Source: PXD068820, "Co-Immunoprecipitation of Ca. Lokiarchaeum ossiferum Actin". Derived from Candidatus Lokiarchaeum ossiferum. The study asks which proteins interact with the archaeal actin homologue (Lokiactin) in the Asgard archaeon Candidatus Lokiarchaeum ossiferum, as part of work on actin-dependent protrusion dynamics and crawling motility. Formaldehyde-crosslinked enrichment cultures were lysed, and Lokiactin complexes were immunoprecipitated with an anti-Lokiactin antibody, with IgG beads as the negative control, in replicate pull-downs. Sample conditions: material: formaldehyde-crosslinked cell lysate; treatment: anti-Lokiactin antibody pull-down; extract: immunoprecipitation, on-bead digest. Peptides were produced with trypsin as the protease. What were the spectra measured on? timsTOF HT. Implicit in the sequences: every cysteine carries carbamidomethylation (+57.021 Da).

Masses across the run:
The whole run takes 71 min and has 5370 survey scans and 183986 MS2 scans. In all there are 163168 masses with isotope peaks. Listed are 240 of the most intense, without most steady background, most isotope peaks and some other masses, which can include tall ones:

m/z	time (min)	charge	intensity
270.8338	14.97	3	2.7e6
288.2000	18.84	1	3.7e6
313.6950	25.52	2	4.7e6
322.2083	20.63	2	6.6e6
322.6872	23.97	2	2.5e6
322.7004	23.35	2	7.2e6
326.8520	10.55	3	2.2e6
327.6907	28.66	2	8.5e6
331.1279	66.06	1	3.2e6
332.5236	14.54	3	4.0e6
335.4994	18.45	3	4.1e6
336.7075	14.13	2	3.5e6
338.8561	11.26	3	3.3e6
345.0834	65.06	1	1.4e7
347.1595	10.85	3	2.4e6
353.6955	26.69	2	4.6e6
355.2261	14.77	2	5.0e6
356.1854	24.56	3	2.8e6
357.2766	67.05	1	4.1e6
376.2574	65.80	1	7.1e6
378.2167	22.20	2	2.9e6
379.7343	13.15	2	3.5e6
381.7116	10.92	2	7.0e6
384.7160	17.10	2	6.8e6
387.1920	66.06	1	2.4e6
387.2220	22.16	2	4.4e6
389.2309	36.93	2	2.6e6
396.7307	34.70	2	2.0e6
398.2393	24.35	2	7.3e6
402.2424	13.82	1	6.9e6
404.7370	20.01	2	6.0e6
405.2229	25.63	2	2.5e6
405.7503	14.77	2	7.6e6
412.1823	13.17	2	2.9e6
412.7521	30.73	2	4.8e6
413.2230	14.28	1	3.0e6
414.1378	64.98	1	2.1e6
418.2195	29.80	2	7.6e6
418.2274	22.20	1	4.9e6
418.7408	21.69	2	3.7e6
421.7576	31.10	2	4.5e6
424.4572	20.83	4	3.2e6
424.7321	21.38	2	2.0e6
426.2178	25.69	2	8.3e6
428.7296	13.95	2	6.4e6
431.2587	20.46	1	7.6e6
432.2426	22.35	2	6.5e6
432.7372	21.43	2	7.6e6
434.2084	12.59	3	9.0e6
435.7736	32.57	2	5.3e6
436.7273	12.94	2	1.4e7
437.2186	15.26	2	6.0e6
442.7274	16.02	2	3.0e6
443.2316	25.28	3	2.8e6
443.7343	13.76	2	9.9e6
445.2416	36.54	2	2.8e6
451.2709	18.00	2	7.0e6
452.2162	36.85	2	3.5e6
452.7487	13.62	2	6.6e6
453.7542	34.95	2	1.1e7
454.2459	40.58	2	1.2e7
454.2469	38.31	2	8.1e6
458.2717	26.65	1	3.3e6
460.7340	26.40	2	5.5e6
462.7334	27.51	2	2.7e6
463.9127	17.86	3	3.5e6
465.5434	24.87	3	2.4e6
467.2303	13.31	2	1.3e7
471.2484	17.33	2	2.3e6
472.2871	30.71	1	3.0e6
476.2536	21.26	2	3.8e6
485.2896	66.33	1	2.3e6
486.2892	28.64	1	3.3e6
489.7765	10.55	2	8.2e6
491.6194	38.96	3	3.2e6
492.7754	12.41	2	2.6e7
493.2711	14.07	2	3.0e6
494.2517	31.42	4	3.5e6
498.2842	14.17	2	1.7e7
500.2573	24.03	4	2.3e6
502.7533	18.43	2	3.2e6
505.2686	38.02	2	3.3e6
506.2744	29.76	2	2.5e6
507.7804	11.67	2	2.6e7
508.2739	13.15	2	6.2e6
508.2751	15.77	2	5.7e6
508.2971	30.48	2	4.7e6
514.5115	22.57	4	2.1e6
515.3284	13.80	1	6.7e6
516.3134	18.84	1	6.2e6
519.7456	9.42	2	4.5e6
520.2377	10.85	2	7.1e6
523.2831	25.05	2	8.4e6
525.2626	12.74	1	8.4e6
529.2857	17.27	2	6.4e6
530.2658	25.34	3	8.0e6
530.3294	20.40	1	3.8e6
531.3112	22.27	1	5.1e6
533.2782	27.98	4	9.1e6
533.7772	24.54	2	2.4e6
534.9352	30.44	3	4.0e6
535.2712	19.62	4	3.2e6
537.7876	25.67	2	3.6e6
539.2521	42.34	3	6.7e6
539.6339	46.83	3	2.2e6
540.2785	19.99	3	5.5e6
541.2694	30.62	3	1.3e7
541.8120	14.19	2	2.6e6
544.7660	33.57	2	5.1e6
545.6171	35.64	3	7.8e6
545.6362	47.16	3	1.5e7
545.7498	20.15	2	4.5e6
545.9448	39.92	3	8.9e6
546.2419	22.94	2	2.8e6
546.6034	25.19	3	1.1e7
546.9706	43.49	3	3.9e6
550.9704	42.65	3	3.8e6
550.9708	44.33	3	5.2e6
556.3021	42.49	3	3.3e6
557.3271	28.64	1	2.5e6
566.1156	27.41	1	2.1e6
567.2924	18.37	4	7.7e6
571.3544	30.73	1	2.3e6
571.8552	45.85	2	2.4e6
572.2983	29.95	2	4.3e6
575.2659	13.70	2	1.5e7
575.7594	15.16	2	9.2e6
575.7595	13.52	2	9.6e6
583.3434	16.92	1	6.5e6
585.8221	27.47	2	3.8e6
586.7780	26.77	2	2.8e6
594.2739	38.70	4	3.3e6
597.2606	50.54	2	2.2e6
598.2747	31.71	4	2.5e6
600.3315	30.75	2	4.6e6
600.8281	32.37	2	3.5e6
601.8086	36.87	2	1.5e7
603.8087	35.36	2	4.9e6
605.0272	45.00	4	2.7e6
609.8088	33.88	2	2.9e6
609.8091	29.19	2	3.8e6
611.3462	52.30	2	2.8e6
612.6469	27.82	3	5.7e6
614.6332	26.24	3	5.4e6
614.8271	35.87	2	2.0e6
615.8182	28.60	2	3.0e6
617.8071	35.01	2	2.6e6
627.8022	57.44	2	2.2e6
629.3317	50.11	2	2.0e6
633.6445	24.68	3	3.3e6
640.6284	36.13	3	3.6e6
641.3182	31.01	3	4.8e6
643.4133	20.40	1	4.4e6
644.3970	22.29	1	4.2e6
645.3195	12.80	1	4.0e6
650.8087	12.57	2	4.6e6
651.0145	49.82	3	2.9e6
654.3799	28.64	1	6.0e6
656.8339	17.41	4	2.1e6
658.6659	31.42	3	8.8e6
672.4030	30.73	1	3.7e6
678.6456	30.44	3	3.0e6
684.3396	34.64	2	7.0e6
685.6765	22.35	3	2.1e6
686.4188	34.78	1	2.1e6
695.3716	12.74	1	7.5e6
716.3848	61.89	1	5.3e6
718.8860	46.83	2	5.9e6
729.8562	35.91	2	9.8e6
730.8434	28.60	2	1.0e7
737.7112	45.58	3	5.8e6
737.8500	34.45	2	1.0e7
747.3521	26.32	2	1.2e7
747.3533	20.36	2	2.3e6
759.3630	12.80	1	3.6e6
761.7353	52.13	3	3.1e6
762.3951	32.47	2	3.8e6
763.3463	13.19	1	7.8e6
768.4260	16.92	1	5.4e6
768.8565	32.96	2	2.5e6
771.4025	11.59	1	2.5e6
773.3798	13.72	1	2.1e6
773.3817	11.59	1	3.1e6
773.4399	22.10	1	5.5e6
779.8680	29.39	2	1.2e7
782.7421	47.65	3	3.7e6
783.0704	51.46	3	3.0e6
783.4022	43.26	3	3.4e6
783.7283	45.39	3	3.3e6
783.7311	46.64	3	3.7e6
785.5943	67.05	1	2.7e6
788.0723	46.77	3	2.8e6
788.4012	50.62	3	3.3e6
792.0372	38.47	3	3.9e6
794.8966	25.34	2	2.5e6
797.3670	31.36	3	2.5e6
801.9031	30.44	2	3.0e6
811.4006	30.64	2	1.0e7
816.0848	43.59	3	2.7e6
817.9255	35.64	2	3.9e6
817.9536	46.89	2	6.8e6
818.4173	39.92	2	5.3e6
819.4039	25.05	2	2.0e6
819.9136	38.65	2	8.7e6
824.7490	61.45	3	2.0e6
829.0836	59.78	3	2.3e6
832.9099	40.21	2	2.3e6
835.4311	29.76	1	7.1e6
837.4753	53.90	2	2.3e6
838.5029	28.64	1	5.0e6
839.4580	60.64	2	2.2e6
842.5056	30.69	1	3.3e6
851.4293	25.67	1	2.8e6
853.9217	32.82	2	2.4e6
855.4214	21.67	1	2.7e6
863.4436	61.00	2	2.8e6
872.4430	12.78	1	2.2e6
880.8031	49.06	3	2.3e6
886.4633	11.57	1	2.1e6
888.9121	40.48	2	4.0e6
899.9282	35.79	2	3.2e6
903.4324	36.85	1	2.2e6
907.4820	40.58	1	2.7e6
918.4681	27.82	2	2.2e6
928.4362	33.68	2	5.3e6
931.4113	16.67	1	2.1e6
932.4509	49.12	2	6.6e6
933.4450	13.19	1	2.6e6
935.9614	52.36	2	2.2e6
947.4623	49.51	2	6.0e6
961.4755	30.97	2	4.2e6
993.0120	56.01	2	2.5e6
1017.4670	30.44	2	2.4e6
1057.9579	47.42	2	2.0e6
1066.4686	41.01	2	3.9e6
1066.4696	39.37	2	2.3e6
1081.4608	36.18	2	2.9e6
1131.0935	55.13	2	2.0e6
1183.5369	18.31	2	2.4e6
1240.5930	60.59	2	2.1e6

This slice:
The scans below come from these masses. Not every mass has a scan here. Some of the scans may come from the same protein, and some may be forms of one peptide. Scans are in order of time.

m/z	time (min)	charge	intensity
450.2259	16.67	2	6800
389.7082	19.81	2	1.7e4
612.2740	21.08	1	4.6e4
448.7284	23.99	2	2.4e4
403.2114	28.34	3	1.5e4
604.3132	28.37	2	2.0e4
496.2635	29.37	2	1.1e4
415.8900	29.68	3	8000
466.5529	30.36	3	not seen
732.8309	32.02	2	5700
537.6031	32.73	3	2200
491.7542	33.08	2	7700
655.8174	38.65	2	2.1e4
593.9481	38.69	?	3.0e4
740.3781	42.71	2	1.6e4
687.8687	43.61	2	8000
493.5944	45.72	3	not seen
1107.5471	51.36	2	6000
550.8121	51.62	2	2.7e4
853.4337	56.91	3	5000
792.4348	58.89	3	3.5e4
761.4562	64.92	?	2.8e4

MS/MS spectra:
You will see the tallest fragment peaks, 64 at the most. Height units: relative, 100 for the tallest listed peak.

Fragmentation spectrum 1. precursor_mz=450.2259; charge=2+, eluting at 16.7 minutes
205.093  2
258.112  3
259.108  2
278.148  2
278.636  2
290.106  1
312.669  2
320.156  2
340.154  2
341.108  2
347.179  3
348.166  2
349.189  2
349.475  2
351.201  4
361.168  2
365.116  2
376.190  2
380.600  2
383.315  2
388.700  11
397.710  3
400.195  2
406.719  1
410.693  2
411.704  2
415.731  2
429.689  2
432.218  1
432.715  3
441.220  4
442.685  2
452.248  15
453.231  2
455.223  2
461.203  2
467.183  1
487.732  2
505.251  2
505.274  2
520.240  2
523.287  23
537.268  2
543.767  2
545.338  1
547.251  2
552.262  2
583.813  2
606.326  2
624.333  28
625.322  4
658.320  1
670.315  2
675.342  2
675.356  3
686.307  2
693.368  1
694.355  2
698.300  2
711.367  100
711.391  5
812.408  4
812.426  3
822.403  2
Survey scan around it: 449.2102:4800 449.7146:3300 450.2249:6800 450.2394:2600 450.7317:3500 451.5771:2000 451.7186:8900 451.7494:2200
Identified fragments: 351.201 y3; 452.248 y4; 523.287 y5; 624.333 y6; 312.669 y6(2+); 711.367 y7; 812.408 y8; 505.274 y5-18; 606.326 y6-18; 347.179 y7-18(2+); 397.710 y8-18(2+); 258.112 b3-18; 441.220 parent-18(2+); 361.168 int TSTA
Potential peptides: {"STSTATGFK": "near certain, 99%"}
From: Uncharacterized protein (NEF87_002897, A0ABY6HW77)

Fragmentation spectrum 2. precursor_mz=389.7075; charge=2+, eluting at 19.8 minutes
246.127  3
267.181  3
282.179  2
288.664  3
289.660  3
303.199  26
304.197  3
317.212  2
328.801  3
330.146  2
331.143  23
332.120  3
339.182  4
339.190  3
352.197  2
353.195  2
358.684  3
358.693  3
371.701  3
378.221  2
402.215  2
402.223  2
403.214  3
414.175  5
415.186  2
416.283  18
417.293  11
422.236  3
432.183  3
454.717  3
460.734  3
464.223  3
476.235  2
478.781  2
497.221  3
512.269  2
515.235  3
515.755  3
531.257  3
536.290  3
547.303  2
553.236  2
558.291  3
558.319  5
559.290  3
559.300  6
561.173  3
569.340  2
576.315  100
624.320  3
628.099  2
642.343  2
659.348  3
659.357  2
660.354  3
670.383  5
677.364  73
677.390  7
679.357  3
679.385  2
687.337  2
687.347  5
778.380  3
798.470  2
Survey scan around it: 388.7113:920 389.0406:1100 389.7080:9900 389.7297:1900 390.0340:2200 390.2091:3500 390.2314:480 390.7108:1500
Identified fragments: no assignments
Potential peptides: not identified

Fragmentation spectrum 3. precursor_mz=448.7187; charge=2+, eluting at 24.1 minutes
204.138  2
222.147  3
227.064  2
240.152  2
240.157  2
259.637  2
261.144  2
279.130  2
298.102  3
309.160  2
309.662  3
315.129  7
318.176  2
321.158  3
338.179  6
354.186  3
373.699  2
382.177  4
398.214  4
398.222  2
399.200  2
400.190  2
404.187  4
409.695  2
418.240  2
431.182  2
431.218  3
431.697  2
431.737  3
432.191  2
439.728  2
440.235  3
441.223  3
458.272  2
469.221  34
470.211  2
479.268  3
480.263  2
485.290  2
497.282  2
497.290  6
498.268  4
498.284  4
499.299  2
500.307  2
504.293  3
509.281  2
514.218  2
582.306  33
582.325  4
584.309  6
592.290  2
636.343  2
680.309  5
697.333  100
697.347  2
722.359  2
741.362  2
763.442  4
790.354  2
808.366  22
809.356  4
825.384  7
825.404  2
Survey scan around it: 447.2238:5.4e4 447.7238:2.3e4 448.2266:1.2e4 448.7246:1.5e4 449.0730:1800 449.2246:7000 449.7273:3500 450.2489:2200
Identified fragments: 338.179 y2; 469.221 y3; 582.306 y4; 697.333 y5; 825.384 y6; 315.129 b3; 321.158 y2-17; 680.309 y5-17; 808.366 y6-17; 404.187 y6-18(2+); 298.102 b3-17
Potential peptides: {"AQDIMYR": "near certain, 99%"}
From: Uncharacterized protein (NEF87_002897, A0ABY6HW77)

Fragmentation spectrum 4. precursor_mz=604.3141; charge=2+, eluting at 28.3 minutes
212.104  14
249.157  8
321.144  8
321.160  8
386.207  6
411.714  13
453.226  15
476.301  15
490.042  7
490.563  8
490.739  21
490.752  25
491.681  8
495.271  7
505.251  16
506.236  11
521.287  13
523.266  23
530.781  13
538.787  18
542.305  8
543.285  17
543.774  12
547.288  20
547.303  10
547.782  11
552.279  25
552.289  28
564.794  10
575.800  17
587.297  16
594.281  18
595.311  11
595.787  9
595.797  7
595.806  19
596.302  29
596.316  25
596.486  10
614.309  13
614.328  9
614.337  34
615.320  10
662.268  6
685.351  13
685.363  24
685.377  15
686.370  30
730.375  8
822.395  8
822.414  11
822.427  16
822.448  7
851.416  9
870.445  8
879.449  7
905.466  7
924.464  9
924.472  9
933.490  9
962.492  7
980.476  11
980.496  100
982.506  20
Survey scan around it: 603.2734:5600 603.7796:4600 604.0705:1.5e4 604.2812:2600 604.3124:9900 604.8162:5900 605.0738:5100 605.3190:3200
Identified fragments: 614.328 y4; 685.363 y5; 822.427 y6; 411.714 y6(2+); 980.496 y8; 490.752 y8(2+); 547.288 y9(2+); 386.207 b4; 523.266 b5; 870.445 b8; 321.160 y2-17; 596.316 y4-18; 905.466 y7-18; 453.226 y7-18(2+); 962.492 y8-18; 538.787 y9-17(2+); 505.251 b5-18; 506.236 b5-17; 495.271 a5; 595.311 parent-18(2+); 595.797 parent-17(2+)
Potential peptides: {"NLGTHAYLYR": "near certain, 99%"}
From: Uncharacterized protein (NEF87_002897, A0ABY6HW77)

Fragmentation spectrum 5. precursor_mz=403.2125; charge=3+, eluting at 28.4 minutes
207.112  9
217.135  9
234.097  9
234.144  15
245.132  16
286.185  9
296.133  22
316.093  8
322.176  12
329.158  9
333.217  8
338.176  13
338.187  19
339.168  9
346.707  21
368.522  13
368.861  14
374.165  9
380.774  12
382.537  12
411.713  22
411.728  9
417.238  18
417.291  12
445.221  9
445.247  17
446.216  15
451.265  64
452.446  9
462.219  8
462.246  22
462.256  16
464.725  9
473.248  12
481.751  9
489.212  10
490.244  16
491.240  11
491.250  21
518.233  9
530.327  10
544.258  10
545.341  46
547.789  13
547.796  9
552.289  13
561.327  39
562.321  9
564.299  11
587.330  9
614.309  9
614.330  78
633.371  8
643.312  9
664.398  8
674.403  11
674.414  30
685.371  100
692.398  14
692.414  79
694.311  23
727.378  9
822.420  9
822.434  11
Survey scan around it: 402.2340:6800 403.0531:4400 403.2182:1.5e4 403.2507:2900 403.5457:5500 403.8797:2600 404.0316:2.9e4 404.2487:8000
Same neutral mass as scan 4, at another charge and at about the same time. Recurring here: that scan's y4, y5, y6 and y6(2+).
Identified fragments: 338.187 y2; 451.265 y3; 614.330 y4; 685.371 y5; 822.420 y6; 411.713 y6(2+); 462.246 y7(2+); 481.751 y8-18(2+)
Potential peptides: {"NLGTHAYLYR": "near certain, 99%"}
From: Uncharacterized protein (NEF87_002897, A0ABY6HW77)

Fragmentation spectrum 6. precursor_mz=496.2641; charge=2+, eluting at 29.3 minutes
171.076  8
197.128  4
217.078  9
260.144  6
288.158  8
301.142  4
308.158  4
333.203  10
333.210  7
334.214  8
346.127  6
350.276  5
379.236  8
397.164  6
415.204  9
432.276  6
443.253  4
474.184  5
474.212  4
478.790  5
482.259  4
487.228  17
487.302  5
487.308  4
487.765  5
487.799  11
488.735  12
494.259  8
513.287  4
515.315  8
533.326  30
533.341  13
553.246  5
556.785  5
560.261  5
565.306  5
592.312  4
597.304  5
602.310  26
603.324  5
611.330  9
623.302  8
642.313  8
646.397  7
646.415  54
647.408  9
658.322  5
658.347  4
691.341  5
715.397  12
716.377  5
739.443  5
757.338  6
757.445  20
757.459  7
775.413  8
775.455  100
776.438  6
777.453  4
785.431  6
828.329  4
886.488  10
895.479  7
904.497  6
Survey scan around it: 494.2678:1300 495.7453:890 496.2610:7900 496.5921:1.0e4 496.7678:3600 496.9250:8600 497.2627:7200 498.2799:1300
Identified fragments: 333.210 y3; 432.276 y4; 533.326 y5; 646.415 y6; 775.455 y7; 904.497 y8; 217.078 b2; 346.127 b3; 560.261 b5; 515.315 y5-18; 757.445 y7-18; 886.488 y8-18; 487.765 parent-17(2+); 443.253 int ELTV
Potential peptides: {"SEELTVSVK": "near certain, 99%"}
From: Uncharacterized protein (NEF87_002897, A0ABY6HW77)

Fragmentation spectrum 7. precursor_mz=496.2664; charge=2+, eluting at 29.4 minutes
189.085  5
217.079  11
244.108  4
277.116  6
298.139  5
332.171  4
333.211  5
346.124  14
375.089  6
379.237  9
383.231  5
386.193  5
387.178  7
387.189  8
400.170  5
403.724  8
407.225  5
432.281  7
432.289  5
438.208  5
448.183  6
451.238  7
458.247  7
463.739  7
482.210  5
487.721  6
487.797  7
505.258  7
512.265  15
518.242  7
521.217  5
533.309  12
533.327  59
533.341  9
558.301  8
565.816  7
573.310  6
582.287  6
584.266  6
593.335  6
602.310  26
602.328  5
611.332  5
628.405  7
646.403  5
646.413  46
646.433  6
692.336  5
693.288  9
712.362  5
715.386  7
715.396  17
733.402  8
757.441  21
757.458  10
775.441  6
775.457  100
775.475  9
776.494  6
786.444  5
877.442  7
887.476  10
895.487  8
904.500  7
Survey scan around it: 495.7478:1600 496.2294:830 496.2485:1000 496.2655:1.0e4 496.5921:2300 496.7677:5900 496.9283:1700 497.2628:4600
Same precursor as scan 6 and at about the same time. Shared peaks include scan 6's b2, b3, y3, y4, y5, y6, y7 and y8.
Identified fragments: 333.211 y3; 432.281 y4; 533.327 y5; 646.413 y6; 775.457 y7; 904.500 y8; 217.079 b2; 346.124 b3; 628.405 y6-18; 757.441 y7-18; 887.476 y8-17; 189.085 a2
Potential peptides: {"SEELTVSVK": "near certain, 99%"}
From: Uncharacterized protein (NEF87_002897, A0ABY6HW77)

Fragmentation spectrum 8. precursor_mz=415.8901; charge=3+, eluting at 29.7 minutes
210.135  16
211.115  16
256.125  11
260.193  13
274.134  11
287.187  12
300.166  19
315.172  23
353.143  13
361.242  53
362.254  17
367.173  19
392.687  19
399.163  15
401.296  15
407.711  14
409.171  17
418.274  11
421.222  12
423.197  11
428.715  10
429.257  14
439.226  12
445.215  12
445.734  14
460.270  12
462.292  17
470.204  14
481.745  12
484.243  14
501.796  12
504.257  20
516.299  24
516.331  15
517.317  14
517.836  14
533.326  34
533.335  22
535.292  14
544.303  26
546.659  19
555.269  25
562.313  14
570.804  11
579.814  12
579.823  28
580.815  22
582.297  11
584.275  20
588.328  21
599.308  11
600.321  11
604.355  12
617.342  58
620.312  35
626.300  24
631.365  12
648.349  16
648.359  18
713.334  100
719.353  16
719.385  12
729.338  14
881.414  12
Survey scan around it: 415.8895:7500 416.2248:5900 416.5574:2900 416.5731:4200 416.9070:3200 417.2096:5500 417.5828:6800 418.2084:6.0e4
Identified fragments: 260.193 y2; 361.242 y3; 462.292 y4; 533.326 y5; 648.359 y6; 544.303 y9(2+); 579.814 y10(2+); 315.172 b3; 713.334 b6; 392.687 b7(2+); 516.299 y5-17; 535.292 y9-18(2+); 570.804 y10-18(2+); 287.187 a3; 399.163 int PWD; 470.204 int PWDA
Potential peptides: {"SARPWDATTIK": "near certain, 99%"}
From: Uncharacterized protein (NEF87_002897, A0ABY6HW77)

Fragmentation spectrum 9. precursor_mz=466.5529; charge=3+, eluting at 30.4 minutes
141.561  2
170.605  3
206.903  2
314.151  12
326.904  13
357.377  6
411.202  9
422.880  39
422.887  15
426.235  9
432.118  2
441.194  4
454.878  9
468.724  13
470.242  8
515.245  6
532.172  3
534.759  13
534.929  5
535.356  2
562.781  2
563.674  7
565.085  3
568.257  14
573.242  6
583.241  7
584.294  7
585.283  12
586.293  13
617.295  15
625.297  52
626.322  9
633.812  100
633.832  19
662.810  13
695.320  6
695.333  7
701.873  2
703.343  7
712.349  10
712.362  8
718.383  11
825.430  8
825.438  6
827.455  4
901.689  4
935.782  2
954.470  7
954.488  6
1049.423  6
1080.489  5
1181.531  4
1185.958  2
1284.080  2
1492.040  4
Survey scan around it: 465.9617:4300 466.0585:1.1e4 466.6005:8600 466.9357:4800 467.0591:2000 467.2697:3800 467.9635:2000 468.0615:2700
Identified fragments: 470.242 y3; 584.294 y4; 712.349 y5; 825.438 y6; 954.488 y7; 534.759 y8(2+); 585.283 y9(2+); 633.812 y10(2+); 422.880 y10(3+); 573.242 b5; 695.320 y5-17; 625.297 y10-17(2+)
Potential peptides: {"MPTNELQNHWK": "very likely, 90%"}
From: Uncharacterized protein (NEF87_001028, A0ABY6HML0)

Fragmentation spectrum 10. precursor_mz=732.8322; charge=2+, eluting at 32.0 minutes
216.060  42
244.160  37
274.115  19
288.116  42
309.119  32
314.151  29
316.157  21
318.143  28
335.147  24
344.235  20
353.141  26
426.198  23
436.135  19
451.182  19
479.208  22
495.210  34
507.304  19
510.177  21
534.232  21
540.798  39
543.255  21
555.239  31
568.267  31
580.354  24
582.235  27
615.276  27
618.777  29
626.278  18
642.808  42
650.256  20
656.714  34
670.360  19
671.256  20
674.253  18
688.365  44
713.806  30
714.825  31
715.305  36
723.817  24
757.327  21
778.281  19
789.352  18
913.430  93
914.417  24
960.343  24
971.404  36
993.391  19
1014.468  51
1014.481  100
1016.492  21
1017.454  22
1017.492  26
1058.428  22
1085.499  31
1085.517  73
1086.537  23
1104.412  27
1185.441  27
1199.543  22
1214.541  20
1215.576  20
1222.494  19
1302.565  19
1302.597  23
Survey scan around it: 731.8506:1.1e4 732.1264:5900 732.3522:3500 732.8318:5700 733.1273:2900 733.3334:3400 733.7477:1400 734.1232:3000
Identified fragments: 913.430 y7; 1014.481 y8; 1085.517 y9; 543.255 y9(2+); 1214.541 y10; 451.182 b4; 778.281 b7-18; 1104.412 b9-18; 723.817 parent-18(2+)
Potential peptides: {"YSEATDEYYVPK": "very likely, 90%"}
From: Flavin-dependent thymidylate synthase (thyX, A0ABY6HSG3)

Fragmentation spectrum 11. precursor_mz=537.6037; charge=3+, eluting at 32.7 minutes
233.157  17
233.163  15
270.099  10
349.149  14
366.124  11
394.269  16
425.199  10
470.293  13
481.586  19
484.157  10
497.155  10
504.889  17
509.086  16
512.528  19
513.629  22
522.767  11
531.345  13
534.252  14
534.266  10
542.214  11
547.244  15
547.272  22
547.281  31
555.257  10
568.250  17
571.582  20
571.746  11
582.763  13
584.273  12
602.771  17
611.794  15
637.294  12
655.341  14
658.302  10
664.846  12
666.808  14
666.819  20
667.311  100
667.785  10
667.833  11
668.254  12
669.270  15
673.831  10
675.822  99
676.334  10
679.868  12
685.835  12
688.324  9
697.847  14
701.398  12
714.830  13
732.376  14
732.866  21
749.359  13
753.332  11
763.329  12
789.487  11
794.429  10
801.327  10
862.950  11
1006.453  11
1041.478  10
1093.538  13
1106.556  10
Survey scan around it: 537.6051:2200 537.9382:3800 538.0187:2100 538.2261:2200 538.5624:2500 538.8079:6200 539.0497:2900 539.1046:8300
Identified fragments: 1093.538 y9; 547.272 y9(2+); 611.794 y10(2+); 675.822 y11(2+); 666.819 y11-18(2+); 667.311 y11-17(2+); 233.163 a2
Potential peptides: {"FIQEHYQNLGAYK": "very likely, 90%"}
From: Uncharacterized protein (NEF87_002645, A0ABY6HS74)

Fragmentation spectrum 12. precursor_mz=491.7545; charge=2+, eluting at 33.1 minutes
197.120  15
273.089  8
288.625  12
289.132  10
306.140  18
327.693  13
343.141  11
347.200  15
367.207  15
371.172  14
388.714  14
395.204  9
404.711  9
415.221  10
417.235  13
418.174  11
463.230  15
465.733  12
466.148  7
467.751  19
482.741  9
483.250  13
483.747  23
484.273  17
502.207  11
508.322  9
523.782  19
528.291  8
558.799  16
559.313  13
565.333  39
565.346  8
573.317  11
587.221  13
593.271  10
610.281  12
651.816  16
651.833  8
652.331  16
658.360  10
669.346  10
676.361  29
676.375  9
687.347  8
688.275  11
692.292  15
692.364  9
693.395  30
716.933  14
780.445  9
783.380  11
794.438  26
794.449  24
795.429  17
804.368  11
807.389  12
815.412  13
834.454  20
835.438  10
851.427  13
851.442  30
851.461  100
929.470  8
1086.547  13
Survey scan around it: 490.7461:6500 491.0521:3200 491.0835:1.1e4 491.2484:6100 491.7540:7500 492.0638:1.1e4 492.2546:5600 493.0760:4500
Identified fragments: 565.333 y5; 693.395 y6; 347.200 y6(2+); 794.438 y7; 851.461 y8; 418.174 b4; 676.361 y6-17; 388.714 y7-18(2+)
Potential peptides: {"MGTQGFTIK": "near certain, 99%"}
From: Uncharacterized protein (NEF87_002897, A0ABY6HW77)

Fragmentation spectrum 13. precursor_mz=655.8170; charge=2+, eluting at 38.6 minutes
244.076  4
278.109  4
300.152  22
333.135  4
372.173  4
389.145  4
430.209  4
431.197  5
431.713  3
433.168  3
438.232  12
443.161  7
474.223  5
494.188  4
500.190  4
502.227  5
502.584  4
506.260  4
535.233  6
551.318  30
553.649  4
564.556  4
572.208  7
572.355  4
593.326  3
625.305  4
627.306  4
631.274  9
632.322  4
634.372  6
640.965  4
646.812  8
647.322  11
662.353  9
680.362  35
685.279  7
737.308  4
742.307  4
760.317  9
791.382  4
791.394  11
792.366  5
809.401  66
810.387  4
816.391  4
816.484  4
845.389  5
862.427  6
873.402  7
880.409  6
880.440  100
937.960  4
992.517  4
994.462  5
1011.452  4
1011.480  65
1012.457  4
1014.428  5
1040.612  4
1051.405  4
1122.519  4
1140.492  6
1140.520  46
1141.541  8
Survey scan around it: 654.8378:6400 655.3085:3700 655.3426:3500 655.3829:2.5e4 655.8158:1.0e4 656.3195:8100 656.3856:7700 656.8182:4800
Identified fragments: 438.232 y3; 551.318 y4; 680.362 y5; 809.401 y6; 880.440 y7; 1011.480 y8; 1140.520 y9; 627.306 y10(2+); 300.152 b3; 431.197 b4; 502.227 b5; 631.274 b6; 760.317 b7; 873.402 b8; 662.353 y5-18; 791.394 y6-18; 862.427 y7-18; 994.462 y8-17; 1122.519 y9-18; 742.307 b7-18; 646.812 parent-18(2+); 372.173 int EEI
Potential peptides: {"GIEMAEEIYQK": "near certain, 99%"}
From: Uncharacterized protein (NEF87_002897, A0ABY6HW77)

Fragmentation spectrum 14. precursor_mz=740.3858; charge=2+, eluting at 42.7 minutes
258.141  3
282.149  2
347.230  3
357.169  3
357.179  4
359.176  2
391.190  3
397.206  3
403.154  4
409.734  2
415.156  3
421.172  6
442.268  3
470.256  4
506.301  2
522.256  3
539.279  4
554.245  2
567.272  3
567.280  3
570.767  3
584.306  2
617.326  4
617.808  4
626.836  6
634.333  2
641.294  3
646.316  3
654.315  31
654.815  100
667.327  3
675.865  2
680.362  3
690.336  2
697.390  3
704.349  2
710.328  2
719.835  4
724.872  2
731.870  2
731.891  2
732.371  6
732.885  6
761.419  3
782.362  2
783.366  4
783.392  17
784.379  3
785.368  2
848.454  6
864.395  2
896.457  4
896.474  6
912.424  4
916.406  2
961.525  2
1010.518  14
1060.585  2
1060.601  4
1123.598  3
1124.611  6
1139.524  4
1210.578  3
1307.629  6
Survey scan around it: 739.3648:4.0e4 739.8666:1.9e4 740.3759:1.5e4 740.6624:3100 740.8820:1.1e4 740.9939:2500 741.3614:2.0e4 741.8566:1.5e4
Identified fragments: 347.230 y3; 783.392 y7; 896.474 y8; 1010.518 y9; 1123.598 y10; 357.179 b3; 584.306 b5; 697.390 b6; 617.326 y11-18(2+); 567.280 b5-17; 680.362 b6-17; 731.870 parent-17(2+)
Potential peptides: {"LDQLNIYDSASIK": "very likely, 90%"}
From: Uncharacterized protein (NEF87_002897, A0ABY6HW77)

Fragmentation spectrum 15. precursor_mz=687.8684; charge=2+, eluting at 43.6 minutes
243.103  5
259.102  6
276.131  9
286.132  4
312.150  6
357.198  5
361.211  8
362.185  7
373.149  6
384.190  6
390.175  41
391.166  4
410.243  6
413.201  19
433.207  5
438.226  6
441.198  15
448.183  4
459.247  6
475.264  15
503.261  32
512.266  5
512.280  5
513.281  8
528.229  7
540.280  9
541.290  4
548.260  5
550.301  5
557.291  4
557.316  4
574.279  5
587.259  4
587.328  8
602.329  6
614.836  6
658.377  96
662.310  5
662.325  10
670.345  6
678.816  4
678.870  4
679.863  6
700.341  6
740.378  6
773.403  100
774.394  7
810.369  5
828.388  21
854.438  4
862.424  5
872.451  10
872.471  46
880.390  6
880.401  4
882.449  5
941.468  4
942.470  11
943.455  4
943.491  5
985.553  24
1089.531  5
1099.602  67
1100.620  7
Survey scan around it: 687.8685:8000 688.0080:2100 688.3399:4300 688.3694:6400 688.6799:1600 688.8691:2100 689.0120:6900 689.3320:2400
Identified fragments: 361.211 y3; 658.377 y6; 773.403 y7; 872.471 y8; 985.553 y9; 1099.602 y10; 550.301 y10(2+); 276.131 b2; 390.175 b3; 503.261 b4; 602.329 b5; 541.290 y10-18(2+); 373.149 b3-17; 362.185 a3; 475.264 a4; 678.870 parent-18(2+); 413.201 int DPSI
Potential peptides: {"FQNLVDPSIDVK": "near certain, 99%"}
From: Uncharacterized protein (NEF87_002897, A0ABY6HW77)

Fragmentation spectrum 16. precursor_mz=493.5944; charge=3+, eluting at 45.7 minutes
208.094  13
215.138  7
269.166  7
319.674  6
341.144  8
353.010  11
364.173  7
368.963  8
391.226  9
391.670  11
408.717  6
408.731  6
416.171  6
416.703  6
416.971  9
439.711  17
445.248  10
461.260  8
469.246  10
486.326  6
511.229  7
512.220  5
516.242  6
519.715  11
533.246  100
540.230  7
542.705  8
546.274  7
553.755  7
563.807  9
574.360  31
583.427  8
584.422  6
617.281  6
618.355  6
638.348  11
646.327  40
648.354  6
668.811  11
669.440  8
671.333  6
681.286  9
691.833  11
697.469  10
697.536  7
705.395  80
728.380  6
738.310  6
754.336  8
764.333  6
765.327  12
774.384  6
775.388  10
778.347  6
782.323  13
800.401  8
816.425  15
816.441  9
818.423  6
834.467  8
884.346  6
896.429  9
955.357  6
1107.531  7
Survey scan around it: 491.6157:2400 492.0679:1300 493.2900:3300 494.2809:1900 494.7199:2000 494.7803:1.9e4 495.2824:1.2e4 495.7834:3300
Identified fragments: 574.360 y5; 705.395 y6; 533.246 b5; 646.327 b6; 774.384 b7; 553.755 b10(2+); 816.425 y7-17; 408.717 y7-17(2+)
Potential peptides: {"GRFGDLQMNSLLK": "very likely, 90%"}
From: N-acetyltransferase domain-containing protein (NEF87_003147, A0ABY6HTL0)

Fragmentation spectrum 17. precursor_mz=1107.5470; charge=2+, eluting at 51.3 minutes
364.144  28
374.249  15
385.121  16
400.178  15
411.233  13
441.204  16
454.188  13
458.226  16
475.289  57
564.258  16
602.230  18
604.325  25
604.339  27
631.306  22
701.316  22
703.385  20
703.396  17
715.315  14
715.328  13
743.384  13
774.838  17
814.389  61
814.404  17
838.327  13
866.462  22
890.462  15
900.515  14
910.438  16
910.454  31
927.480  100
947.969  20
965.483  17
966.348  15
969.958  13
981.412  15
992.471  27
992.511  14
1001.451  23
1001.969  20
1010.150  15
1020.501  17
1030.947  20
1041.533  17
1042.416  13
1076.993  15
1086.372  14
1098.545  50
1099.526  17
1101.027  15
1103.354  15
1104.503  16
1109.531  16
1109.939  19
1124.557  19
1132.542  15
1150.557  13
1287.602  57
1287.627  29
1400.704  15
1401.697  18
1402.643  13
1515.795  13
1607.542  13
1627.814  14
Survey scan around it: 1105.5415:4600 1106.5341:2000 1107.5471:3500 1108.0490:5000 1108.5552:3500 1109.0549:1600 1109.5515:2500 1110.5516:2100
Identified fragments: 475.289 y4; 604.325 y5; 703.396 y6; 866.462 y7; 1124.557 y9; 1287.602 y10; 1400.704 y11; 1627.814 y13; 814.404 y13(2+); 1001.451 y17(2+); 701.316 b7; 814.389 b8; 927.480 b9; 992.471 y17-18(2+); 910.454 b9-17; 1098.545 parent-18(2+); 400.178 int DGNL; 458.226 int VETQ; 1401.697 y11 iso1
Potential peptides: {"IVDSDGNLIYEEYVETQVK": "near certain, 99%"}
From: Uncharacterized protein (NEF87_002897, A0ABY6HW77)

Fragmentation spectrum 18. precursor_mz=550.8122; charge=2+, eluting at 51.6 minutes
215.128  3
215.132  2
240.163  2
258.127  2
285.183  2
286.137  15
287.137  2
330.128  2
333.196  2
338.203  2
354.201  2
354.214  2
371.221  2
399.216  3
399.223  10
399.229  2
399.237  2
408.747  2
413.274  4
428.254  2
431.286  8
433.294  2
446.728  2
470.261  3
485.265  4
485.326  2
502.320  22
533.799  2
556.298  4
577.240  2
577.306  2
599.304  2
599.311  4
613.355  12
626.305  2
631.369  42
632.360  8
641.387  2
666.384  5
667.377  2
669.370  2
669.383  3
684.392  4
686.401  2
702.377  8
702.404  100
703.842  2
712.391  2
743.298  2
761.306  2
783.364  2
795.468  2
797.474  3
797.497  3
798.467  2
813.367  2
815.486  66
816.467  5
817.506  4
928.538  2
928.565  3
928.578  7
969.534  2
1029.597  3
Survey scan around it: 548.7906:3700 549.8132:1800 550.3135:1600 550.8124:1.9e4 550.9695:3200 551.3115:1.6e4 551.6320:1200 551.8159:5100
Identified fragments: 502.320 y4; 631.369 y5; 702.404 y6; 815.486 y7; 286.137 b3; 399.223 b4; 470.261 b5; 599.304 b6; 712.391 b7; 969.534 b9; 485.265 b9(2+); 613.355 y5-18; 684.392 y6-18; 797.474 y7-18; 798.467 y7-17; 399.237 y7-18(2+)
Potential peptides: {"TPSLAELEKI": "near certain, 99%"}
From: Flavin-dependent thymidylate synthase (thyX, A0ABY6HSG3)

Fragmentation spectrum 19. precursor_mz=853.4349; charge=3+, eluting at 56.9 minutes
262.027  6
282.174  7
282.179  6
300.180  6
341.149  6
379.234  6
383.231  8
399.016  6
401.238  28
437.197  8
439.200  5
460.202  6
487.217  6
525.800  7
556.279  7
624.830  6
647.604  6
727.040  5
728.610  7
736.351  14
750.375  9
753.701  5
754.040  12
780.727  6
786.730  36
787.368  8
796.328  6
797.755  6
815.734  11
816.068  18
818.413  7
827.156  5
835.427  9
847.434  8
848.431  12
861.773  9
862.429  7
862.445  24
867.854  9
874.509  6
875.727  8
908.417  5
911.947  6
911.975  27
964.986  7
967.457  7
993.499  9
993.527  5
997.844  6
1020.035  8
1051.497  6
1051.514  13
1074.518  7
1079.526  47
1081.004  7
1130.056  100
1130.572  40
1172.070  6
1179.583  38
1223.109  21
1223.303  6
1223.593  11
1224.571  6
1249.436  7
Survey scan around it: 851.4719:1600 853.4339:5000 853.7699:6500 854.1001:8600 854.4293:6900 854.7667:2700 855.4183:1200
Identified fragments: 862.445 y17(2+); 993.499 y19(2+); 1079.526 y21(2+); 1130.056 y22(2+); 753.701 y22(3+); 1179.583 y23(2+); 786.730 y23(3+); 1223.109 y24(2+); 815.734 y24(3+); 401.238 b4; 736.351 b7; 835.427 b8; 862.429 b16(2+); 911.975 b17(2+); 818.413 y9-17; 282.179 b3-18; 383.231 b4-18; 1051.514 b10-18; 847.434 parent-18(3+); 754.040 y22(3+) iso1; 816.068 y24(3+) iso1
Potential peptides: {"ISVTGDYVSFTTITHTVGAGVSSMK": "very likely, 90%"}
From: Uncharacterized protein (NEF87_002897, A0ABY6HW77)

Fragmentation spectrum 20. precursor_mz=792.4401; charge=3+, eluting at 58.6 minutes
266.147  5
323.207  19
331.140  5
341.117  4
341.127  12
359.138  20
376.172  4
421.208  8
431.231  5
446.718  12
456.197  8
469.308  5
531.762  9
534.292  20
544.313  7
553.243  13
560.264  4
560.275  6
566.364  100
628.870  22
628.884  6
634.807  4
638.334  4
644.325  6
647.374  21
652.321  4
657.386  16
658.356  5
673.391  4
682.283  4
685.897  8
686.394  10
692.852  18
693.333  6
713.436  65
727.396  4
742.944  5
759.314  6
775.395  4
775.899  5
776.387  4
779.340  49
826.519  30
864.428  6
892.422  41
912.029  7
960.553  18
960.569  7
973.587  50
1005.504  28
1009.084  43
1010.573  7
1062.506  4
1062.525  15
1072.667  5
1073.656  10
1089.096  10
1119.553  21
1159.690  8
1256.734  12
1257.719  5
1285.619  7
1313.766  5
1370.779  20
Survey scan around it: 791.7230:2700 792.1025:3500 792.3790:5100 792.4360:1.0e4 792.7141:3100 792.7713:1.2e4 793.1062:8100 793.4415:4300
Identified fragments: 469.308 y4; 566.364 y5; 713.436 y6; 826.519 y7; 973.587 y8; 1072.667 y9; 1159.690 y10; 1256.734 y11; 628.870 y11(2+); 1313.766 y12; 657.386 y12(2+); 1370.779 y13; 685.897 y13(2+); 912.029 y17(2+); 960.553 y18(2+); 1009.084 y19(2+); 1089.096 y20(2+); 359.138 b3; 456.197 b4; 553.243 b5; 779.340 b7; 892.422 b8; 1005.504 b9; 1062.525 b10; 1119.553 b11; 341.127 b3-18; 1285.619 b13-18; 331.140 a3; 864.428 a8; 323.207 int PPK; 421.208 int PPPE; 431.231 int PSVF; 534.292 int PPPEL; 544.313 int PSVFI; 647.374 int PPPELL; 686.394 y13(2+) iso1
Potential peptides: {"PTCPPPELLGGPSVFIFPPKPK": "very likely, 90%"}

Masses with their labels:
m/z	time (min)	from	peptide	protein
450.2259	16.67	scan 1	STSTATGFK	Uncharacterized protein (A0ABY6HW77)
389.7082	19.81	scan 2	unassigned	-
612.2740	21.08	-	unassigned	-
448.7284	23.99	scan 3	AQDIMYR	Uncharacterized protein (A0ABY6HW77)
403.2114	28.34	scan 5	NLGTHAYLYR	Uncharacterized protein (A0ABY6HW77)
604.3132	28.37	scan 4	NLGTHAYLYR	Uncharacterized protein (A0ABY6HW77)
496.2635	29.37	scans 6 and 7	SEELTVSVK	Uncharacterized protein (A0ABY6HW77)
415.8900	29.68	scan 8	SARPWDATTIK	Uncharacterized protein (A0ABY6HW77)
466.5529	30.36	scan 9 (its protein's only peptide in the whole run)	MPTNELQNHWK	Uncharacterized protein (A0ABY6HML0) (rests on one peptide)
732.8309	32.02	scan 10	YSEATDEYYVPK	thyX
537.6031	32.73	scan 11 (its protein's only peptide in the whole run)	FIQEHYQNLGAYK	Uncharacterized protein (A0ABY6HS74) (rests on one peptide)
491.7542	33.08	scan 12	MGTQGFTIK	Uncharacterized protein (A0ABY6HW77)
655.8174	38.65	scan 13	GIEMAEEIYQK	Uncharacterized protein (A0ABY6HW77)
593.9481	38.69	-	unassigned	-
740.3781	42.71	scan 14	LDQLNIYDSASIK	Uncharacterized protein (A0ABY6HW77)
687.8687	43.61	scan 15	FQNLVDPSIDVK	Uncharacterized protein (A0ABY6HW77)
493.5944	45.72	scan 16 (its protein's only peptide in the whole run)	GRFGDLQMNSLLK	N-acetyltransferase domain-containing protein (A0ABY6HTL0) (rests on one peptide)
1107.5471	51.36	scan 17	IVDSDGNLIYEEYVETQVK	Uncharacterized protein (A0ABY6HW77)
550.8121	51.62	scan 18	TPSLAELEKI	thyX
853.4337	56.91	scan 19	ISVTGDYVSFTTITHTVGAGVSSMK	Uncharacterized protein (A0ABY6HW77)
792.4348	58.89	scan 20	PTCPPPELLGGPSVFIFPPKPK	-
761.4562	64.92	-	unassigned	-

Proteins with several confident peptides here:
- Scans 1, 3, 4, 5, 6, 7, 8, 12, 13, 14, 15, 17 and 19: 11 peptides of Uncharacterized protein (NEF87_002897, A0ABY6HW77). These scans cover residues 247-275, 323-333, 416-426, 429-438, 689-725, 756-764 and 834-861 of its 897 residues.
- Scans 10 and 18: 2 peptides of Flavin-dependent thymidylate synthase (thyX, A0ABY6HSG3). These scans cover residues 105-116 and 271-280 of its 304 residues.